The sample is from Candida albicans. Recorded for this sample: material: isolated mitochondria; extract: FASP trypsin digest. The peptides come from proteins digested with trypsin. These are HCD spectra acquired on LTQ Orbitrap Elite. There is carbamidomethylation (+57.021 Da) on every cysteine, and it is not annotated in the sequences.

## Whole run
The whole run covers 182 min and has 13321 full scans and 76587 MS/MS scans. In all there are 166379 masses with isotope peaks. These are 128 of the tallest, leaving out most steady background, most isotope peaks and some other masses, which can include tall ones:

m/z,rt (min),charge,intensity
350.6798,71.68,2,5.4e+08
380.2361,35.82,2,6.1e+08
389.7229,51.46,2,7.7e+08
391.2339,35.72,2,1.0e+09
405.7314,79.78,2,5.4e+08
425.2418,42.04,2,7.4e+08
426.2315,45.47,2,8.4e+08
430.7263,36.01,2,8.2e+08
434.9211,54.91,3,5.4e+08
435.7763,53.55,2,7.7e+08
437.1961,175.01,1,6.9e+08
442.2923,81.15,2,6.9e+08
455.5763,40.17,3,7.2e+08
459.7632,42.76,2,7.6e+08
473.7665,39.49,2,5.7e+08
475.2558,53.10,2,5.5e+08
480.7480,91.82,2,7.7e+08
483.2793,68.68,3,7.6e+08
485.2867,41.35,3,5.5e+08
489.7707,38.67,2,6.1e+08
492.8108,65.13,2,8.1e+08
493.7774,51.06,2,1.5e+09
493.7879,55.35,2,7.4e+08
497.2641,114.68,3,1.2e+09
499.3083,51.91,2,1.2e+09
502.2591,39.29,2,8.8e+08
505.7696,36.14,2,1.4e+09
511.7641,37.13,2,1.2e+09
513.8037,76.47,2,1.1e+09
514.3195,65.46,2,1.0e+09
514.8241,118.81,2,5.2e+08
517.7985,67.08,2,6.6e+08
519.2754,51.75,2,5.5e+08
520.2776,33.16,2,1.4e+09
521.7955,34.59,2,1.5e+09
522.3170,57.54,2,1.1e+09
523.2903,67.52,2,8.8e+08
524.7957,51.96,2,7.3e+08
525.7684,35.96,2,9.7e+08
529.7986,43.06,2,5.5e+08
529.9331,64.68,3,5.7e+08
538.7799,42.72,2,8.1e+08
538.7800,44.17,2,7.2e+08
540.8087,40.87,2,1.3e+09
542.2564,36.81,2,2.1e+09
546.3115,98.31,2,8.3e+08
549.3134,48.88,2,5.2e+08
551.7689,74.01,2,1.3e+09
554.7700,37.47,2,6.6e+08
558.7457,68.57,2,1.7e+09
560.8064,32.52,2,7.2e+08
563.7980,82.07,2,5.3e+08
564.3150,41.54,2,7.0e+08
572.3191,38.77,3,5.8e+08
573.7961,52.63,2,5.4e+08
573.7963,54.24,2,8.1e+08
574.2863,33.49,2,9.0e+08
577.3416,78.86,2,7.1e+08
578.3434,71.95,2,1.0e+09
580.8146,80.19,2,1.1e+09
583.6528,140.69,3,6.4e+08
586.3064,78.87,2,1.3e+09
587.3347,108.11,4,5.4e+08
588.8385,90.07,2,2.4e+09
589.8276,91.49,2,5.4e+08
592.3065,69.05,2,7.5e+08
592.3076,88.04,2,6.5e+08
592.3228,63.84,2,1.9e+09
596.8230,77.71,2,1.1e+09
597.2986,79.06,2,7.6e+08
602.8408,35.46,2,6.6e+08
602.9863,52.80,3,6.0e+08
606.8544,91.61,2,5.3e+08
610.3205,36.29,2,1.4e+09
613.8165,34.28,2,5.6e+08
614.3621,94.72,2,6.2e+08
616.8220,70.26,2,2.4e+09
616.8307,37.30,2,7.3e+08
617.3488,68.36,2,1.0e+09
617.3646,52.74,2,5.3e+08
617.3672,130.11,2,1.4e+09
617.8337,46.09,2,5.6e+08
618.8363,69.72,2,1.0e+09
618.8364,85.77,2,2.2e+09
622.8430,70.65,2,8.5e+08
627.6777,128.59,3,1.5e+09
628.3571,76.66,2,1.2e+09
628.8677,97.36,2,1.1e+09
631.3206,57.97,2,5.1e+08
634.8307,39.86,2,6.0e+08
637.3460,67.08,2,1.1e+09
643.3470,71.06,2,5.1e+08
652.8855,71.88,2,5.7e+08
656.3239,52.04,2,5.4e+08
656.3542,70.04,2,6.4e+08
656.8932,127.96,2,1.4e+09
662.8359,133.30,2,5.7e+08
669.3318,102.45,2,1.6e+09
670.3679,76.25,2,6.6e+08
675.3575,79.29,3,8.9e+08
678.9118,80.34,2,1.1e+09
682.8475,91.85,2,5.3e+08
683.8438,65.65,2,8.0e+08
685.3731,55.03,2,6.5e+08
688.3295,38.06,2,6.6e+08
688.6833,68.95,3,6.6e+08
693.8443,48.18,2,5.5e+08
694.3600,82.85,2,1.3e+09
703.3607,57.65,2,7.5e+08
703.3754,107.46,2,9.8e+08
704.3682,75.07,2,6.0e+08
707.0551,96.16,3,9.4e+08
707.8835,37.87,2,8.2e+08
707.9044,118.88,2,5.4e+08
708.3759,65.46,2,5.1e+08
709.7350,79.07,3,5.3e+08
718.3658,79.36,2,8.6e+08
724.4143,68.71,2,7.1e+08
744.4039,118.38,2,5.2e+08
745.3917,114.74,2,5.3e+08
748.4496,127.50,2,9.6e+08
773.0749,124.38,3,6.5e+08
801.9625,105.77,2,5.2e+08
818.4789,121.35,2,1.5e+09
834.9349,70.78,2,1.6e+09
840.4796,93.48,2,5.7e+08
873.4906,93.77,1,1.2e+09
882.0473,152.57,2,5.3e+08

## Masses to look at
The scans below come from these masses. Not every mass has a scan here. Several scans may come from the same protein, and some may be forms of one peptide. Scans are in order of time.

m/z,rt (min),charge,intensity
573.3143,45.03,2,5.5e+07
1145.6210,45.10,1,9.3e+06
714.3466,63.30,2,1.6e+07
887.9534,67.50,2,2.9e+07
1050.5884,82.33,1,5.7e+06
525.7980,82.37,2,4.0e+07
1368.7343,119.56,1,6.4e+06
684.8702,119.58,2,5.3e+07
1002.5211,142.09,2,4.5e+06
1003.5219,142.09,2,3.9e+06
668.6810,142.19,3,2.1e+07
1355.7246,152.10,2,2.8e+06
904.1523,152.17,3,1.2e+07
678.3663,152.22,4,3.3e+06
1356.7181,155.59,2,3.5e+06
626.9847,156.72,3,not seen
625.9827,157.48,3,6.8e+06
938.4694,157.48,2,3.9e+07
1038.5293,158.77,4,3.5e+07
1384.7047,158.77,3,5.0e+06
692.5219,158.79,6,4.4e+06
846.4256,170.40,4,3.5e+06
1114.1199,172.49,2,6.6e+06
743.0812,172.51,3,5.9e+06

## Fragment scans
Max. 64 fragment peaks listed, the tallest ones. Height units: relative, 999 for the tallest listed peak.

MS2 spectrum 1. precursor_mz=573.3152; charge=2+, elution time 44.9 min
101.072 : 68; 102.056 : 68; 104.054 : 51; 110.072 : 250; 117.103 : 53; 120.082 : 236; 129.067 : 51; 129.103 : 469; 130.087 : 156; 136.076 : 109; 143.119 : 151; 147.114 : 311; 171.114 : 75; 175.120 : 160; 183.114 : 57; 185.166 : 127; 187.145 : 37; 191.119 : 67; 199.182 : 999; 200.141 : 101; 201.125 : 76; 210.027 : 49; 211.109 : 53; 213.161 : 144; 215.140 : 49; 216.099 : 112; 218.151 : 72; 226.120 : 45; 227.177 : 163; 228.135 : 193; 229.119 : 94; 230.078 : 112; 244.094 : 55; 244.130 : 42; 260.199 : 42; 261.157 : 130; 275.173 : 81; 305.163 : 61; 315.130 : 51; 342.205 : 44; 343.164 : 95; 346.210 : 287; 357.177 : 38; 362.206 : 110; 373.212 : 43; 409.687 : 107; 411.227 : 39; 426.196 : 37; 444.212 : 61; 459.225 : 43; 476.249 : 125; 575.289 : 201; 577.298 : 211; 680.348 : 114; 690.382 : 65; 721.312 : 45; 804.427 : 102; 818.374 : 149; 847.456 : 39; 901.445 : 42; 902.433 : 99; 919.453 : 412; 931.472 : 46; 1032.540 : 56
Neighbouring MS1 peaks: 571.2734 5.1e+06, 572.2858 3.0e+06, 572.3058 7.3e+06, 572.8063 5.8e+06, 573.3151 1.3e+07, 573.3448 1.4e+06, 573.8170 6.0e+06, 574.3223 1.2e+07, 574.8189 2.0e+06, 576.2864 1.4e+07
Best candidate: LIDNLTNTNK (prob. 99%)
Fragment ions: y1 = 147.114, y2 = 261.157, y3 = 362.206, y4 = 476.249, y5 = 577.298, y6 = 690.382, y7 = 804.427, y8 = 919.453, y9 = 1032.540, b2 = 227.177, b3 = 342.205, y1-18 = 129.103, y1-17 = 130.087, y2-17 = 244.130, y4-17 = 459.225, y8-18 = 901.445, y8-17 = 902.433, a2 = 199.182, int IDN = 343.164, int DNLT = 444.212

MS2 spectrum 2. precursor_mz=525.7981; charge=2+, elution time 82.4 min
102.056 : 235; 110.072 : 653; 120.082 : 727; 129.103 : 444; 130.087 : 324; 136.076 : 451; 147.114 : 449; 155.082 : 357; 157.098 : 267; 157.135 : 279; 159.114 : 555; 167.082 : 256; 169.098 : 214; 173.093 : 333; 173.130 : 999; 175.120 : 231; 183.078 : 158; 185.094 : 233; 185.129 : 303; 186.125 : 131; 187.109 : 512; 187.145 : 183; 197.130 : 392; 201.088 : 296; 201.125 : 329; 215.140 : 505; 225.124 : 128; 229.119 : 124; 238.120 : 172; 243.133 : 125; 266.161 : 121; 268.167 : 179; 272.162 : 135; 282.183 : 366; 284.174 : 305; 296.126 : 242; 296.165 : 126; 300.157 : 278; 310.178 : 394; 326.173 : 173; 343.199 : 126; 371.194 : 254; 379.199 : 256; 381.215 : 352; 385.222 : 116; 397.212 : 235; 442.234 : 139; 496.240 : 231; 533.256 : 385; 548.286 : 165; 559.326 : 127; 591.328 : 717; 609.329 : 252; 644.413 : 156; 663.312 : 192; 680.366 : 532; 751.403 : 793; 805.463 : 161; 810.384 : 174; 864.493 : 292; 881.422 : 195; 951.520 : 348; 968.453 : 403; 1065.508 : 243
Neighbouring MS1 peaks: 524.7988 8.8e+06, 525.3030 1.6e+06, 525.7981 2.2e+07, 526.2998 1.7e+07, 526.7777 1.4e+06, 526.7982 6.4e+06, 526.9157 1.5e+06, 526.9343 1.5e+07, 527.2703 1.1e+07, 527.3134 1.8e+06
Best candidate: VSLAALDAYK (prob. 99%)
Fragment ions: y1 = 147.114, y2 = 310.178, y3 = 381.215, y4 = 496.240, y5 = 609.329, y6 = 680.366, y7 = 751.403, y8 = 864.493, y9 = 951.520, b2 = 187.109, y1-18 = 129.103, y1-17 = 130.087, y5-18(2+) = 296.165, b2-18 = 169.098, b3-18 = 282.183, a2 = 159.114, int SLA = 272.162, int ALD = 300.157, int SLAA = 343.199, int AALD = 371.194, immonium Y = 136.076

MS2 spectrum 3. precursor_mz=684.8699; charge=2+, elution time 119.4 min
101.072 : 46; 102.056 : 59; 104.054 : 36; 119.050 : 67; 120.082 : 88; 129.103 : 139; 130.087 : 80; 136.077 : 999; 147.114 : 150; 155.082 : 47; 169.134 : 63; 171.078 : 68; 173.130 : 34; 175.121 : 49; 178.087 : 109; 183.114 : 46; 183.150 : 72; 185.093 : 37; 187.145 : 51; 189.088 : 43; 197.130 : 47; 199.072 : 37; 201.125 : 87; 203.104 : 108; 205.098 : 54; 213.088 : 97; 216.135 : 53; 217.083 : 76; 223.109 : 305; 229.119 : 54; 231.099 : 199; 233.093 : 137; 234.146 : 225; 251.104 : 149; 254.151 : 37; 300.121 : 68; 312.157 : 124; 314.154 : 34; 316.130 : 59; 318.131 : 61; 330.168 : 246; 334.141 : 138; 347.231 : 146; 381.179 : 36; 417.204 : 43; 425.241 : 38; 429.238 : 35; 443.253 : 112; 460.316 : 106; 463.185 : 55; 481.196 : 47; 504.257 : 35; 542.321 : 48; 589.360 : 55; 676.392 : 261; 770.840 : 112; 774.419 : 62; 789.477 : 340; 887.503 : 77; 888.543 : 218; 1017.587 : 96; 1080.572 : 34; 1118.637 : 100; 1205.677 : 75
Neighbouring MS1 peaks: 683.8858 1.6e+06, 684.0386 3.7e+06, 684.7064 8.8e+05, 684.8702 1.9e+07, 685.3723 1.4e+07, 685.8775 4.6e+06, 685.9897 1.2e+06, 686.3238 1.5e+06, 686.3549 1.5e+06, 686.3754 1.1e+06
Best candidate: YSTEVLSELLSK (prob. 99%)
Fragment ions: y1 = 147.114, y2 = 234.146, y3 = 347.231, y4 = 460.316, y5 = 589.360, y6 = 676.392, y7 = 789.477, y8 = 888.543, y9 = 1017.587, y10 = 1118.637, y11 = 1205.677, b2 = 251.104, b4 = 481.196, y1-18 = 129.103, y1-17 = 130.087, y2-18 = 216.135, b2-18 = 233.093, b3-18 = 334.141, b4-18 = 463.185, a2 = 223.109, int ST-18 = 171.078, int LS-28 = 173.130, int LS-18 = 183.114, int ST = 189.088, int SE-18 = 199.072, int LS = 201.125, int TE-28 = 203.104, int TE-18 = 213.088, int SE = 217.083, int EV = 229.119, int TE = 231.099, int STE-18 = 300.121, int TEV-18 = 312.157, int STE = 318.131, int TEV = 330.168, int EVLS = 429.238, int TEVL = 443.253, immonium E = 102.056, immonium Y = 136.077

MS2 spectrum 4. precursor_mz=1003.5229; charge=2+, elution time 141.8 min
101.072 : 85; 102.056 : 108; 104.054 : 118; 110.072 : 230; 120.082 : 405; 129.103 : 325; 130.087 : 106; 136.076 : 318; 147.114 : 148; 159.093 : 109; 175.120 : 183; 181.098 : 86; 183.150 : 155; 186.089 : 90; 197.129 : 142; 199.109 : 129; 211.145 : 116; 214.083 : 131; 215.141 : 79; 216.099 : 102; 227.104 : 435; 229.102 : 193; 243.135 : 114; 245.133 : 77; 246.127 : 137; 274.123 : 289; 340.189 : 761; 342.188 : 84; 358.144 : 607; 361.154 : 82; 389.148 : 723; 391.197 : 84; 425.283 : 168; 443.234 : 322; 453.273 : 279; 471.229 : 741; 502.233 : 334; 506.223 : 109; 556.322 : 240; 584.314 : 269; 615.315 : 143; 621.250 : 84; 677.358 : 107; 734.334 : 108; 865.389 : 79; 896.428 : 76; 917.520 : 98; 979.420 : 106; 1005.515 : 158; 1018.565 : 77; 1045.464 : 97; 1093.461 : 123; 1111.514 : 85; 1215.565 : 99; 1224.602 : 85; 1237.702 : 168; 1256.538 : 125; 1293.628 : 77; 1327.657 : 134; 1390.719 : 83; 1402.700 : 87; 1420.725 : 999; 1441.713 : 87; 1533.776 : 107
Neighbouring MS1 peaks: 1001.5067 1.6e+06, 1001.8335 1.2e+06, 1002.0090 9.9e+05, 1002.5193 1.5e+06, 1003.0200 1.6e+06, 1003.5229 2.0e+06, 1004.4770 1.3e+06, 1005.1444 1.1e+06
Best candidate: MPELIPVLSESMWDTKK isolated at M+2 (prob. 99%)
Fragment ions: y1 = 147.114, y5 = 677.358, y9 = 1111.514, y10 = 1224.602, y12 = 1420.725, b2 = 229.102, b3 = 358.144, b4 = 471.229, b5 = 584.314, b12 = 1327.657, y1-18 = 129.103, y1-17 = 130.087, y12-18 = 1402.700, a4 = 443.234, a5 = 556.322, int PEL = 340.189, int PELI = 453.273, immonium E = 102.056, immonium M = 104.054, immonium W = 159.093

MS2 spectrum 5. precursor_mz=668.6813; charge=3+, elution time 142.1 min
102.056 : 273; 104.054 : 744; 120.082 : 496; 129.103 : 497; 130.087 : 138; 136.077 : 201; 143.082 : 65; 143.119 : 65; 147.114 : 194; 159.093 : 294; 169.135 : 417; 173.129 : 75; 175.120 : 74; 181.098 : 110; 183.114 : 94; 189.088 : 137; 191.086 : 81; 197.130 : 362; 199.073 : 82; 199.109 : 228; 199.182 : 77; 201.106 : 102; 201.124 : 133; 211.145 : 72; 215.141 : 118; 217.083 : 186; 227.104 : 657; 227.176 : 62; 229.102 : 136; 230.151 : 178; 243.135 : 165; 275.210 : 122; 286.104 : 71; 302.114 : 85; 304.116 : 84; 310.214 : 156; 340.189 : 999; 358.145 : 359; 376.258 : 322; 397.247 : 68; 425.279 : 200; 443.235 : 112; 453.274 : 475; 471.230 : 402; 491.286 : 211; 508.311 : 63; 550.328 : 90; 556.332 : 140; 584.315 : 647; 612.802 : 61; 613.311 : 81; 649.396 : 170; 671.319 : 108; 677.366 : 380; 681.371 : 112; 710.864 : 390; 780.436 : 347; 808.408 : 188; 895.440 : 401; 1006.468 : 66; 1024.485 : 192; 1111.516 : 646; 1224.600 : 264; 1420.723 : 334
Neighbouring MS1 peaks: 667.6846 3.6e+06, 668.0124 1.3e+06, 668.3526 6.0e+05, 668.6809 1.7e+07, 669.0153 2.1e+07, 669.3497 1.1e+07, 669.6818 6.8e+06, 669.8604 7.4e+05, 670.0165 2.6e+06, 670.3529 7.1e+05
Best candidate: MPELIPVLSESMWDTKK (prob. 99%)
Fragment ions: y1 = 147.114, y2 = 275.210, y3 = 376.258, y4 = 491.286, y5 = 677.366, y6 = 808.408, y7 = 895.440, y8 = 1024.485, y9 = 1111.516, y10 = 1224.600, y10(2+) = 612.802, y12 = 1420.723, y12(2+) = 710.864, b2 = 229.102, b3 = 358.145, b4 = 471.230, b5 = 584.315, b6 = 681.371, b7 = 780.436, y1-18 = 129.103, y1-17 = 130.087, y8-18 = 1006.468, a2 = 201.106, a4 = 443.235, int PV-28 = 169.135, int LS-28 = 173.129, int LS-18 = 183.114, int SE-28 = 189.088, int PV = 197.130, int SE-18 = 199.073, int PE-28 = 199.109, int LI-28 = 199.182, int LS = 201.124, int IP = 211.145, int EL-28 = 215.141, int SE = 217.083, int PE = 227.104, int LI = 227.176, int TK = 230.151, int EL = 243.135, int SES-18 = 286.104, int WD = 302.114, int SES = 304.116, int IPV = 310.214, int PEL = 340.189, int PVLS = 397.247, int PELI = 453.274, int PELIP = 550.328, int PELIPV = 649.396, immonium E = 102.056, immonium M = 104.054, immonium W = 159.093

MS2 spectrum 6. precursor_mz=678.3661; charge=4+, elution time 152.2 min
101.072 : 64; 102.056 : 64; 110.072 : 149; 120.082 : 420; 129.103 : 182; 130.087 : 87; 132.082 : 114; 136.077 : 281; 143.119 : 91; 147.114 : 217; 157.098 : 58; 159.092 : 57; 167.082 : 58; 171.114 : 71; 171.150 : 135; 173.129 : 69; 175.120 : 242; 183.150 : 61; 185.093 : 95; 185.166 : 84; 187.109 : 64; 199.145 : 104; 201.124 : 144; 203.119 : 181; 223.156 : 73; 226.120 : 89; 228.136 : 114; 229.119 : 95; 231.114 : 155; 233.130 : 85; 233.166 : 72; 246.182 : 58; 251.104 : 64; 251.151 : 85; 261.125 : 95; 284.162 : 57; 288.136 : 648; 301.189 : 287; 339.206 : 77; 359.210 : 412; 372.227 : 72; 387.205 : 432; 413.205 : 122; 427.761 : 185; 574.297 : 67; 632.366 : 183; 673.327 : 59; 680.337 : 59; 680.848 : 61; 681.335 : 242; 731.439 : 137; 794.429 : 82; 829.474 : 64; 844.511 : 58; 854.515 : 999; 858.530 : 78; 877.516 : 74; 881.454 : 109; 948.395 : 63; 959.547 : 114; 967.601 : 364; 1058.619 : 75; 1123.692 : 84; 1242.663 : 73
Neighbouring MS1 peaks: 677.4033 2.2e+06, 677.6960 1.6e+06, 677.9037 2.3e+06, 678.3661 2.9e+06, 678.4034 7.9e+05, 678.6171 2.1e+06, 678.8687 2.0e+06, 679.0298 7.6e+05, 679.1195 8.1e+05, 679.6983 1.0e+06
Best candidate: HIASTNGLSPSVEPYVVDLVSEVAVK (prob. 90%)
Fragment ions: y1 = 147.114, y2 = 246.182, y6 = 632.366, y7 = 731.439, y8 = 844.511, y9 = 959.547, y10 = 1058.619, b2 = 251.151, b7 = 681.335, b8 = 794.429, b9 = 881.454, y1-18 = 129.103, y1-17 = 130.087, b12-17(2+) = 574.297, a2 = 223.156, int PSV = 284.162, int PSVE = 413.205, int PSVEPY = 673.327, immonium E = 102.056, immonium H = 110.072, immonium Y = 136.077

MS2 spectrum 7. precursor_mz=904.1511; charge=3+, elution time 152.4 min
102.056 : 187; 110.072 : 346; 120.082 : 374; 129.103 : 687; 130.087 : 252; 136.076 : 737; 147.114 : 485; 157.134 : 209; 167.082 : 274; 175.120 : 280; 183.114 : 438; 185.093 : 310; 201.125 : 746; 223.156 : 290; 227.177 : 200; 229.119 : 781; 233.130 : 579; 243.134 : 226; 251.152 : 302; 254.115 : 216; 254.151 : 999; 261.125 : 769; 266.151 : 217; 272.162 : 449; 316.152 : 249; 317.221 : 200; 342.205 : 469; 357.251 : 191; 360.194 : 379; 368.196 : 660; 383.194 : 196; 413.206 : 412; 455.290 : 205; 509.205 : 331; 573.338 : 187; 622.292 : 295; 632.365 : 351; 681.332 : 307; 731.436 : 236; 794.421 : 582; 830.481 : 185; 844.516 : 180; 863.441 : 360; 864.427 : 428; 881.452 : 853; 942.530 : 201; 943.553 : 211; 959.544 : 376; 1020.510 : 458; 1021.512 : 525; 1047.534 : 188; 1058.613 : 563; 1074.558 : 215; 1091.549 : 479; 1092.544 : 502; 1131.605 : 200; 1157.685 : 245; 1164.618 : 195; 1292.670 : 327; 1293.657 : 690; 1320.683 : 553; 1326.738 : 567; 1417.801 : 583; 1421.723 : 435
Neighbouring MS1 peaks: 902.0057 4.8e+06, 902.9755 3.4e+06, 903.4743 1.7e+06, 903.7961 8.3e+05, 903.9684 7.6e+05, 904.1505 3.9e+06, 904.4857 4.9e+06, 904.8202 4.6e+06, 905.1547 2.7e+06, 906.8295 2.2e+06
Same neutral mass as scan 6, at another charge and at about the same time. The peaks in common include that scan's b8, b9, y1, y6, y7, y8, y9 and y10.
Best candidate: HIASTNGLSPSVEPYVVDLVSEVAVK (prob. 99%)
Fragment ions: y1 = 147.114, y3 = 317.221, y6 = 632.365, y7 = 731.436, y8 = 844.516, y9 = 959.544, y10 = 1058.613, y11 = 1157.685, y13 = 1417.801, b2 = 251.152, b7 = 681.332, b8 = 794.421, b9 = 881.452, b12 = 1164.618, b13 = 1293.657, y1-18 = 129.103, y1-17 = 130.087, y9-17 = 942.530, b9-18 = 863.441, b9-17 = 864.427, b11-18 = 1047.534, b21-18(2+) = 1074.558, a2 = 223.156, int IAS-18 = 254.151, int IAS = 272.162, int SVE = 316.152, int PYV = 360.194, int PSVE = 413.206, immonium E = 102.056, immonium H = 110.072, immonium Y = 136.076

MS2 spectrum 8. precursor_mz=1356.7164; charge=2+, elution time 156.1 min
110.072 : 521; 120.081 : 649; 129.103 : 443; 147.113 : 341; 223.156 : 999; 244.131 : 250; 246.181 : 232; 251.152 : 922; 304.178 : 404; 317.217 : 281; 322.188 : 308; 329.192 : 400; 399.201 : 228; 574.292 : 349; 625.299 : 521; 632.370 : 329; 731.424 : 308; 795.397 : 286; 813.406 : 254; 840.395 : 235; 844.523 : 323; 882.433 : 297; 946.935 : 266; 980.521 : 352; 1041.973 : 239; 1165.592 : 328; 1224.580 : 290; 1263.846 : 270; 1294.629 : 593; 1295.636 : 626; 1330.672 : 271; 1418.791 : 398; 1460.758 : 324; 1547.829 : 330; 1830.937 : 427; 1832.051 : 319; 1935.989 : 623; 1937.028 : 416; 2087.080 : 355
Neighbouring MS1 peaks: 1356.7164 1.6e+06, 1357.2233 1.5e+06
Best candidate: HIASTN[Deamidated]GLSPSVEPYVVDLVSEVAVK isolated at M+1 (prob. 85%)
Fragment ions: y1 = 147.113, y2 = 246.181, y3 = 317.217, y6 = 632.370, y7 = 731.424, y8 = 844.523, b2 = 251.152, b3 = 322.188, b6 = 625.299, b8 = 795.397, b9 = 882.433, b12 = 1165.592, b13 = 1294.629, y1-18 = 129.103, b3-18 = 304.178, a2 = 223.156, int PYVVD = 574.292, immonium H = 110.072, b13+i = 1295.636

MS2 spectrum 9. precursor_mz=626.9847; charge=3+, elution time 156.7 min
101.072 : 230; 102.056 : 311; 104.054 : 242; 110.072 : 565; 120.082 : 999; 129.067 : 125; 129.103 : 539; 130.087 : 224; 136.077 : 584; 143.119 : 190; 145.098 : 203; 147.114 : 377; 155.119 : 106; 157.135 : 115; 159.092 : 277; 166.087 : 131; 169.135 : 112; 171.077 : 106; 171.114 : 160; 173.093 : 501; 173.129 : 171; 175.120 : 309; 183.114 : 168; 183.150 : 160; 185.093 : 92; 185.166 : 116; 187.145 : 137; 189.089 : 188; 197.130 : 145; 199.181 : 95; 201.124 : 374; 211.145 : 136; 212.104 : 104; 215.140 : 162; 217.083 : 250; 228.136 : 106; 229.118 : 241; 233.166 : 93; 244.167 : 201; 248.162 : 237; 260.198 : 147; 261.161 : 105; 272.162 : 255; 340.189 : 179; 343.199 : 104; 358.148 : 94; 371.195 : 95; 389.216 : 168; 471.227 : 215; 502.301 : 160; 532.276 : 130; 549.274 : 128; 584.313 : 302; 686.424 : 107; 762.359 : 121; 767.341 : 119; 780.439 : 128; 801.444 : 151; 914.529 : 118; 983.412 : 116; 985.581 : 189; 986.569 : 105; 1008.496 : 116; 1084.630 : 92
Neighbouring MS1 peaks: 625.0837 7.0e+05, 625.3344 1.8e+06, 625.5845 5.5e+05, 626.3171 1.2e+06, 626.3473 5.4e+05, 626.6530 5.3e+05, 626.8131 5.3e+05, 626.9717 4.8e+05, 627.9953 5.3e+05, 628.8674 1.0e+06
Best candidate: MPELIPVLSESMWDTK isolated at M+3 (prob. 99%)
Fragment ions: y1 = 147.114, y2 = 248.162, y4 = 549.274, y6 = 767.341, y8 = 983.412, b3 = 358.148, b4 = 471.227, b5 = 584.313, b7 = 780.439, y1-18 = 129.103, y1-17 = 130.087, y3-18(2+) = 173.093, int PEL = 340.189, immonium E = 102.056, immonium M = 104.054, immonium W = 159.092

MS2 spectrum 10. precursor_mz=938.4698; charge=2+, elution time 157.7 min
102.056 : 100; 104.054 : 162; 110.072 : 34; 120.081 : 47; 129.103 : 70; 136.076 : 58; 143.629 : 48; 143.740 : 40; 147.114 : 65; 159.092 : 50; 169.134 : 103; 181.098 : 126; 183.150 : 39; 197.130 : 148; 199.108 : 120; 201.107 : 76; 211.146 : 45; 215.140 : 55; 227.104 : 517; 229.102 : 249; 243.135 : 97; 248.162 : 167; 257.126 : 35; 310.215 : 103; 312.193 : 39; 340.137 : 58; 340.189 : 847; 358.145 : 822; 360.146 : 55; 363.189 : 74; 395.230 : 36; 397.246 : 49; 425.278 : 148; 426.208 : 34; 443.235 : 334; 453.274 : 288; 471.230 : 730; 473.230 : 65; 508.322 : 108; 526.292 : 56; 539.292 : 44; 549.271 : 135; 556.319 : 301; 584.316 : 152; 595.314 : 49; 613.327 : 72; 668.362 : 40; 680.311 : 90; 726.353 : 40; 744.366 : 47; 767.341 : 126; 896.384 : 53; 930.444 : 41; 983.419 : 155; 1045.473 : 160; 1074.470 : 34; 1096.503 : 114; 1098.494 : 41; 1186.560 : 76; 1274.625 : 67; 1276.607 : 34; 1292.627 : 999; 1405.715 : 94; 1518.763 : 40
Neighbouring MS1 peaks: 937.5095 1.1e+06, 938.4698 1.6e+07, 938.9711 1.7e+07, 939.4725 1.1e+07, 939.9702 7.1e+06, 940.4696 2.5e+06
Relative to scan 5, this peptide measures about 128.10 Da lighter. Recurring here: that scan's b2, b3, b4, b5 and y1. Shifted by that mass: scan 5's y3 to 248.162 (y2 here), y4 to 363.189 (y3 here), y5 to 549.271 (y4 here), y6 to 680.311 (y5 here), y7 to 767.341 (y6 here).
Best candidate: MPELIPVLSESMWDTK (prob. 99%)
Fragment ions: y1 = 147.114, y2 = 248.162, y3 = 363.189, y4 = 549.271, y5 = 680.311, y6 = 767.341, y7 = 896.384, y8 = 983.419, y9 = 1096.503, y11 = 1292.627, y12 = 1405.715, b2 = 229.102, b3 = 358.145, b4 = 471.230, b5 = 584.316, y1-18 = 129.103, y11-18 = 1274.625, b3-18 = 340.137, a2 = 201.107, a4 = 443.235, a5 = 556.319, int PV-28 = 169.134, int IP-28 = 183.150, int PV = 197.130, int PE-28 = 199.108, int IP = 211.146, int EL-28 = 215.140, int PE = 227.104, int EL = 243.135, int IPV = 310.215, int PEL = 340.189, int PVLS = 397.246, int PELI = 453.274, int PVLSE = 526.292, int PVLSES = 613.327, immonium E = 102.056, immonium M = 104.054, immonium W = 159.092

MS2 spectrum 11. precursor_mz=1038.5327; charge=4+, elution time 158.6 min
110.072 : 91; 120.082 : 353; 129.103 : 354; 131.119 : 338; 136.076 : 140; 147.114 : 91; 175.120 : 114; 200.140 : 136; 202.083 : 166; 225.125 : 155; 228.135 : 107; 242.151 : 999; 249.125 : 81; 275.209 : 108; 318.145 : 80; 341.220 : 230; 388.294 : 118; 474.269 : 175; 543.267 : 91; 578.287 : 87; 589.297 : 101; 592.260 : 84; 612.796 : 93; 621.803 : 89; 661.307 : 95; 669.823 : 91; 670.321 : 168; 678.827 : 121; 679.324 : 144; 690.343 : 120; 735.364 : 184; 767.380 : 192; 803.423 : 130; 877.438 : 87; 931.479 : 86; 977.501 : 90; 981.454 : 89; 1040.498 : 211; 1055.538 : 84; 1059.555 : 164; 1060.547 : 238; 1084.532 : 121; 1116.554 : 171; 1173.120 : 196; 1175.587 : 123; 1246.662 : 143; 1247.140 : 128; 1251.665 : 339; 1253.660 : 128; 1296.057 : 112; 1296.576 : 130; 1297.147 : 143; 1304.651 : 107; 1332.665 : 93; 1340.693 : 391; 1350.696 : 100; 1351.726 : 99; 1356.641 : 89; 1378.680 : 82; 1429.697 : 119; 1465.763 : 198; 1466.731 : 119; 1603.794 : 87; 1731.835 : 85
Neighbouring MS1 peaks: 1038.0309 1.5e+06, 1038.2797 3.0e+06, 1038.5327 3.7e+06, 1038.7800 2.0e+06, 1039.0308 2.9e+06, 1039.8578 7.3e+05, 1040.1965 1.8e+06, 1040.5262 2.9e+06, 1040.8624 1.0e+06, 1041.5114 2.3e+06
Best candidate: LQVADNKDEAASNISTFLNSSIVEHDVPVEFFEDLKK isolated at M+2 (prob. 99%)
Fragment ions: y1 = 147.114, y2 = 275.209, y3 = 388.294, y8 = 1055.538, y10 = 1251.665, y12 = 1465.763, y18(2+) = 1059.555, y19(2+) = 1116.554, y20(2+) = 1173.120, y21(2+) = 1246.662, y22(2+) = 1297.147, y23(2+) = 1340.693, b2 = 242.151, b3 = 341.220, b10 = 1084.532, b11(2+) = 578.287, b12(2+) = 621.803, b13 = 1356.641, b13(2+) = 678.827, b14(2+) = 735.364, y1-18 = 129.103, b2-17 = 225.125, b12-18(2+) = 612.796, b13-18(2+) = 669.823, b13-17(2+) = 670.321, b30-17(2+) = 1603.794, int QV-28 = 200.140, int SN = 202.083, int QV = 228.135, int TF = 249.125, immonium H = 110.072, immonium F = 120.082, b13(2+)+i = 679.324

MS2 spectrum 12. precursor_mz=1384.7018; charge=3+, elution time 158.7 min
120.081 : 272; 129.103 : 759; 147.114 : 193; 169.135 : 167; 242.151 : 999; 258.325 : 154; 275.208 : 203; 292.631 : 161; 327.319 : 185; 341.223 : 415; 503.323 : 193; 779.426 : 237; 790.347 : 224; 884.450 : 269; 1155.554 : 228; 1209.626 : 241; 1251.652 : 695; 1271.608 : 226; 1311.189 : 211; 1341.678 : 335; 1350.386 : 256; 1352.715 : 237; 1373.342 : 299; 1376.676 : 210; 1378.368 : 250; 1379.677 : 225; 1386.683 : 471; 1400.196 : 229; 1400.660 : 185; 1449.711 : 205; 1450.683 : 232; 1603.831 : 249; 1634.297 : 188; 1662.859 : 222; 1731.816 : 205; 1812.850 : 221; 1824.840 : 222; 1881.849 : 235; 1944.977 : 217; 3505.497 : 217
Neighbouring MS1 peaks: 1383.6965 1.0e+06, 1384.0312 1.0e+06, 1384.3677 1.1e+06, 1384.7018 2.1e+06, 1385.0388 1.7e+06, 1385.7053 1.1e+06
Best candidate: LQVADNKDEAASNISTFLNSSIVEHDVPVEFFEDLKK isolated at M+3 (prob. 85%)
Fragment ions: y1 = 147.114, y2 = 275.208, y4 = 503.323, y6 = 779.426, y10 = 1251.652, b2 = 242.151, b3 = 341.223, b8 = 884.450, b11 = 1155.554, b23(2+) = 1209.626, b26(2+) = 1400.196, b27(2+) = 1449.711, y1-18 = 129.103, immonium F = 120.081

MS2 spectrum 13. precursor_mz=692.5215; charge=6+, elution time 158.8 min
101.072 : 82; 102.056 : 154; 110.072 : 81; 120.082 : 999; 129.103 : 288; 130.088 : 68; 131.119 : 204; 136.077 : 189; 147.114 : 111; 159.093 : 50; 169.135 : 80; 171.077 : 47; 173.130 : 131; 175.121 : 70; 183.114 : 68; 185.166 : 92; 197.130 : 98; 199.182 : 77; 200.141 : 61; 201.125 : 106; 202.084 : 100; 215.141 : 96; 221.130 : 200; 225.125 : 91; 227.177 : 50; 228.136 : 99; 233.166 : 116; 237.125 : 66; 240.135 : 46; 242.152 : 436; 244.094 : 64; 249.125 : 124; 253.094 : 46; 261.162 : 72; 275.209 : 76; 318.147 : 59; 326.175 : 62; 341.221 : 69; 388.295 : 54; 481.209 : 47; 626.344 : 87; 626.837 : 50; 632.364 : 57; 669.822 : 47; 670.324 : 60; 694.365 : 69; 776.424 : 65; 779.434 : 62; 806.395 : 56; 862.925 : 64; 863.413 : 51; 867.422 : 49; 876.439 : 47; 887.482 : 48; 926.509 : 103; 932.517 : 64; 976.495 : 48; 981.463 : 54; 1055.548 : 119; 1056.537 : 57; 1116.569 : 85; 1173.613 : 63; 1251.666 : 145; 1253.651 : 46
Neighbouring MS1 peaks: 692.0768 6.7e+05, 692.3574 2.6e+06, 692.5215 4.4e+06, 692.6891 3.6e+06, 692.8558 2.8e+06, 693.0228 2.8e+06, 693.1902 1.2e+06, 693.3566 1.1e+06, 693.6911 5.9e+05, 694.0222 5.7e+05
Best candidate: LQVADNKDEAASNISTFLNSSIVEHDVPVEFFEDLKK isolated at M+1 (prob. 80%); LQVADN[Deamidated]KDEAASNISTFLNSSIVEHDVPVEFFEDLKK (prob. 5%)
A deamidated peptide is hard to tell from a heavier isotope of the unmodified one.
Fragment ions (best match): y1 = 147.114, y2 = 275.209, y3 = 388.295, y5 = 632.364, y6 = 779.434, y7 = 926.509, y8 = 1055.548, y10 = 1251.666, y10(2+) = 626.344, y19(2+) = 1116.569, b2 = 242.152, b3 = 341.221, y1-18 = 129.103, y1-17 = 130.088, b2-17 = 225.125, b8-17 = 867.422, b13-18(2+) = 669.822, int VP-28 = 169.135, int IS-28 = 173.130, int IS-18 = 183.114, int VP = 197.130, int QV-28 = 200.141, int IS = 201.125, int SN = 202.084, int TF-28 = 221.130, int QV = 228.136, int FL-28 = 233.166, int TF = 249.125, int HD = 253.094, int FL = 261.162, int PVE = 326.175, int VEHD = 481.209, immonium Q = 101.072, immonium E = 102.056, immonium H = 110.072, immonium F = 120.082, b13-18(2+)+i = 670.324

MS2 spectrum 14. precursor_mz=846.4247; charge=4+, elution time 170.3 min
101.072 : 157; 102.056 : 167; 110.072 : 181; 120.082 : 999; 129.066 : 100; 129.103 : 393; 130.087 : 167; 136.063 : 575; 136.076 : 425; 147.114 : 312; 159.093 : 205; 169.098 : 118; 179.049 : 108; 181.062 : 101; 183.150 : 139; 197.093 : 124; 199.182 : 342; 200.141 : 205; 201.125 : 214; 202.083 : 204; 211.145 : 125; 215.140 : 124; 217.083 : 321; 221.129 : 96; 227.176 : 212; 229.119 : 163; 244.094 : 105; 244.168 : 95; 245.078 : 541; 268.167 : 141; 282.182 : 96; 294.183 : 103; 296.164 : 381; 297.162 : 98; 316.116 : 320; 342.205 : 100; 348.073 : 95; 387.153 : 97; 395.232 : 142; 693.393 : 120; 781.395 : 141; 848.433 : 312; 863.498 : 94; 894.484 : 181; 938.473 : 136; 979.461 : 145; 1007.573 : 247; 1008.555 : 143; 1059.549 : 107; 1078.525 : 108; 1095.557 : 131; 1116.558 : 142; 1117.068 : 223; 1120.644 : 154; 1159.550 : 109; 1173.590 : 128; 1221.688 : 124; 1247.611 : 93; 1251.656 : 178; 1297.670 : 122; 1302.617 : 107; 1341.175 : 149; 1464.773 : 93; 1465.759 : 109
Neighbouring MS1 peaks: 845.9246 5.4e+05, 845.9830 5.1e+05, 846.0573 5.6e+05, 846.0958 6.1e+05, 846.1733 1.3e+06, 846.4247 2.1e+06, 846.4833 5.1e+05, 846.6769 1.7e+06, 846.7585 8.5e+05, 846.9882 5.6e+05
Best candidate: DEAASNISTFLN[Deamidated]SSIVEHDVPVEFFEDLKK isolated at M+1 (prob. 50%); DEAASNISTFLNSSIVEHDVPVEFFEDLKK isolated at M+2 (prob. 35%)
A deamidated peptide is hard to tell from a heavier isotope of the unmodified one.
Fragment ions (best match): y1 = 147.114, y10 = 1251.656, y12 = 1465.759, y18(2+) = 1059.549, y19(2+) = 1117.068, y20(2+) = 1173.590, y22(2+) = 1297.670, y23(2+) = 1341.175, b2 = 245.078, b3 = 316.116, b4 = 387.153, y1-18 = 129.103, y1-17 = 130.087, a2 = 217.083, int IVE = 342.205, immonium E = 102.056, immonium H = 110.072, immonium F = 120.082

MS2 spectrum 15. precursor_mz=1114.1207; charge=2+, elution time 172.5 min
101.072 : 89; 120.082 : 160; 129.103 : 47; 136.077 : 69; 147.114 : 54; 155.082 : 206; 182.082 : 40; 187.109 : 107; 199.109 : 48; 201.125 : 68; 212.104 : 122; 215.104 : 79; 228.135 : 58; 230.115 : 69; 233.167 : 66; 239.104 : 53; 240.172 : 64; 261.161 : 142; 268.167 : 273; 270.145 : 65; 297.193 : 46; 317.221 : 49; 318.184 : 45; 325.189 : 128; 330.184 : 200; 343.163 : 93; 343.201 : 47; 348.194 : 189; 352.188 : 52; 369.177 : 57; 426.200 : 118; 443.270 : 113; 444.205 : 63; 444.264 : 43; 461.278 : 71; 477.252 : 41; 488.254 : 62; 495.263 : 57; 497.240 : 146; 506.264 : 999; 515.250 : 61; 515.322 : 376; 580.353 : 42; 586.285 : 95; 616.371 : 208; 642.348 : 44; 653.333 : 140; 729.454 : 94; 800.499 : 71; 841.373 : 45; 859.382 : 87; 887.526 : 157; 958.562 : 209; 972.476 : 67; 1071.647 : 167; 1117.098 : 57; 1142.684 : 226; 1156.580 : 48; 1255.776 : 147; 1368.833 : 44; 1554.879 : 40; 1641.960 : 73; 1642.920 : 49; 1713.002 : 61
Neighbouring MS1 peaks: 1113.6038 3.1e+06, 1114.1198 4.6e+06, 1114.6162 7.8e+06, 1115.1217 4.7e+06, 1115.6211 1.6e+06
Best candidate: DVQTAASDALLAIASAITPTAVK (prob. 99%)
Fragment ions: y1 = 147.114, y3 = 317.221, y5 = 515.322, y6 = 616.371, y7 = 729.454, y8 = 800.499, y9 = 887.526, y10 = 958.562, y11 = 1071.647, y12 = 1142.684, y13 = 1255.776, y17 = 1641.960, y18 = 1713.002, b2 = 215.104, b3 = 343.163, b5 = 515.250, b6 = 586.285, b9 = 859.382, b10 = 972.476, b12 = 1156.580, y1-18 = 129.103, b4-18 = 426.200, b5-18 = 497.240, b9-18 = 841.373, a2 = 187.109, int TP = 199.109, int QT-18 = 212.104, int VQ = 228.135, int QT = 230.115, int PTA = 270.145, int AIAS = 343.201, immonium Q = 101.072

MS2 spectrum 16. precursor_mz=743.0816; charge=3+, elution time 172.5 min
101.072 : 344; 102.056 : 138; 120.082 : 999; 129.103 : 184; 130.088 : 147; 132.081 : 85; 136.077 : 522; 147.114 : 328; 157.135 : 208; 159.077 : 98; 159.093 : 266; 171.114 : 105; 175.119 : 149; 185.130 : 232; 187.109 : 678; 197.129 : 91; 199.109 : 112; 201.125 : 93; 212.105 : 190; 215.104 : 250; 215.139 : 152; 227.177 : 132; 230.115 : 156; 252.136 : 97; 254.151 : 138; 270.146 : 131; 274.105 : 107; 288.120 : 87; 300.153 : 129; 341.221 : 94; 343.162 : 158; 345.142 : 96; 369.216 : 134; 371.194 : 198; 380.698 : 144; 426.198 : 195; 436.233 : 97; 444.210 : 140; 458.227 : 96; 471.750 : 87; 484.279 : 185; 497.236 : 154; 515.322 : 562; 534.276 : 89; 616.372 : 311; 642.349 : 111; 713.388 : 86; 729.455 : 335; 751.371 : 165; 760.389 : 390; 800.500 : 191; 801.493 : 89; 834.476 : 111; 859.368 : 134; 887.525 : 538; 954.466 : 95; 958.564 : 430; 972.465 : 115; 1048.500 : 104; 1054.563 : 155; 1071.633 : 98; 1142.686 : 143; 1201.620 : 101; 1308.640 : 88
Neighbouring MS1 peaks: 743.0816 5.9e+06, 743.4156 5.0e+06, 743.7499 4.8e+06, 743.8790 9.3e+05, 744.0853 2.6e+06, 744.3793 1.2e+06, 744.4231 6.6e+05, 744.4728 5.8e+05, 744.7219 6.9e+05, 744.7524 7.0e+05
The same neutral mass as scan 15, at another charge and at about the same time. Recurring here: that scan's y5, y6, y7, y8, y9, y10, y11 and y12.
Best candidate: DVQTAASDALLAIASAITPTAVK (prob. 99%)
Fragment ions: y1 = 147.114, y5 = 515.322, y6 = 616.372, y7 = 729.455, y8 = 800.500, y9 = 887.525, y10 = 958.564, y11 = 1071.633, y12 = 1142.686, b2 = 215.104, b3 = 343.162, b4 = 444.210, b10 = 972.465, y1-18 = 129.103, y1-17 = 130.088, y4-17(2+) = 201.125, b4-18 = 426.198, b5-18 = 497.236, b10-18 = 954.466, a2 = 187.109, int AL-28 = 157.135, int AS = 159.077, int AV = 171.114, int AL = 185.130, int IT-18 = 197.129, int TP = 199.109, int QT-18 = 212.105, int IT = 215.139, int LL = 227.177, int QT = 230.115, int PTA-18 = 252.136, int PTA = 270.146, int ASD = 274.105, int AASD = 345.142, int PTAV = 369.216, int TPTA = 371.194, immonium Q = 101.072

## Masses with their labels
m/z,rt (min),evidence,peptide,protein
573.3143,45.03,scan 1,LIDNLTNTNK,CEF3
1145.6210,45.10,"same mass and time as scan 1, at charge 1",LIDNLTNTNK,CEF3
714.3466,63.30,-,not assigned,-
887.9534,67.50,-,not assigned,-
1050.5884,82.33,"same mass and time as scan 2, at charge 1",VSLAALDAYK,CEF3
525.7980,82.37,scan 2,VSLAALDAYK,CEF3
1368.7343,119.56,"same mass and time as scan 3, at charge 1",YSTEVLSELLSK,CEF3
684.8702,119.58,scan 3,YSTEVLSELLSK,CEF3
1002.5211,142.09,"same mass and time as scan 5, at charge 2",MPELIPVLSESMWDTKK,CEF3
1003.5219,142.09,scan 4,MPELIPVLSESMWDTKK isolated at M+2,CEF3
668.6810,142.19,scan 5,MPELIPVLSESMWDTKK,CEF3
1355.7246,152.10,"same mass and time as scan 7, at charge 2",HIASTNGLSPSVEPYVVDLVSEVAVK,CEF3
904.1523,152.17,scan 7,HIASTNGLSPSVEPYVVDLVSEVAVK,CEF3
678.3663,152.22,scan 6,HIASTNGLSPSVEPYVVDLVSEVAVK,CEF3
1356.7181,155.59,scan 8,HIASTN[Deamidated]GLSPSVEPYVVDLVSEVAVK isolated at M+1,CEF3
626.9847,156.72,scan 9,MPELIPVLSESMWDTK isolated at M+3,CEF3
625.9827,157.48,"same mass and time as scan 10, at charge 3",MPELIPVLSESMWDTK,CEF3
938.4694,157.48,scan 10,MPELIPVLSESMWDTK,CEF3
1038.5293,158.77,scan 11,LQVADNKDEAASNISTFLNSSIVEHDVPVEFFEDLKK isolated at M+2,CEF3
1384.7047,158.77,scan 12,LQVADNKDEAASNISTFLNSSIVEHDVPVEFFEDLKK isolated at M+3,CEF3
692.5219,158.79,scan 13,LQVADNKDEAASNISTFLNSSIVEHDVPVEFFEDLKK isolated at M+1 (uncertain),CEF3
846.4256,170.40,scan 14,DEAASNISTFLN[Deamidated]SSIVEHDVPVEFFEDLKK isolated at M+1 (uncertain),CEF3
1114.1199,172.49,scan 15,DVQTAASDALLAIASAITPTAVK,CEF3
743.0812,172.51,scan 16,DVQTAASDALLAIASAITPTAVK,CEF3

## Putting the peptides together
- Scans 1, 2, 3, 4, 5, 6, 7, 8, 9, 10, 11, 12, 13, 14, 15 and 16: 9 peptides of Elongation factor 3 (CEF3, P25997). These scans cover residues 9-57, 66-101, 108-130, 136-145 and 171-187 of its 1050 residues.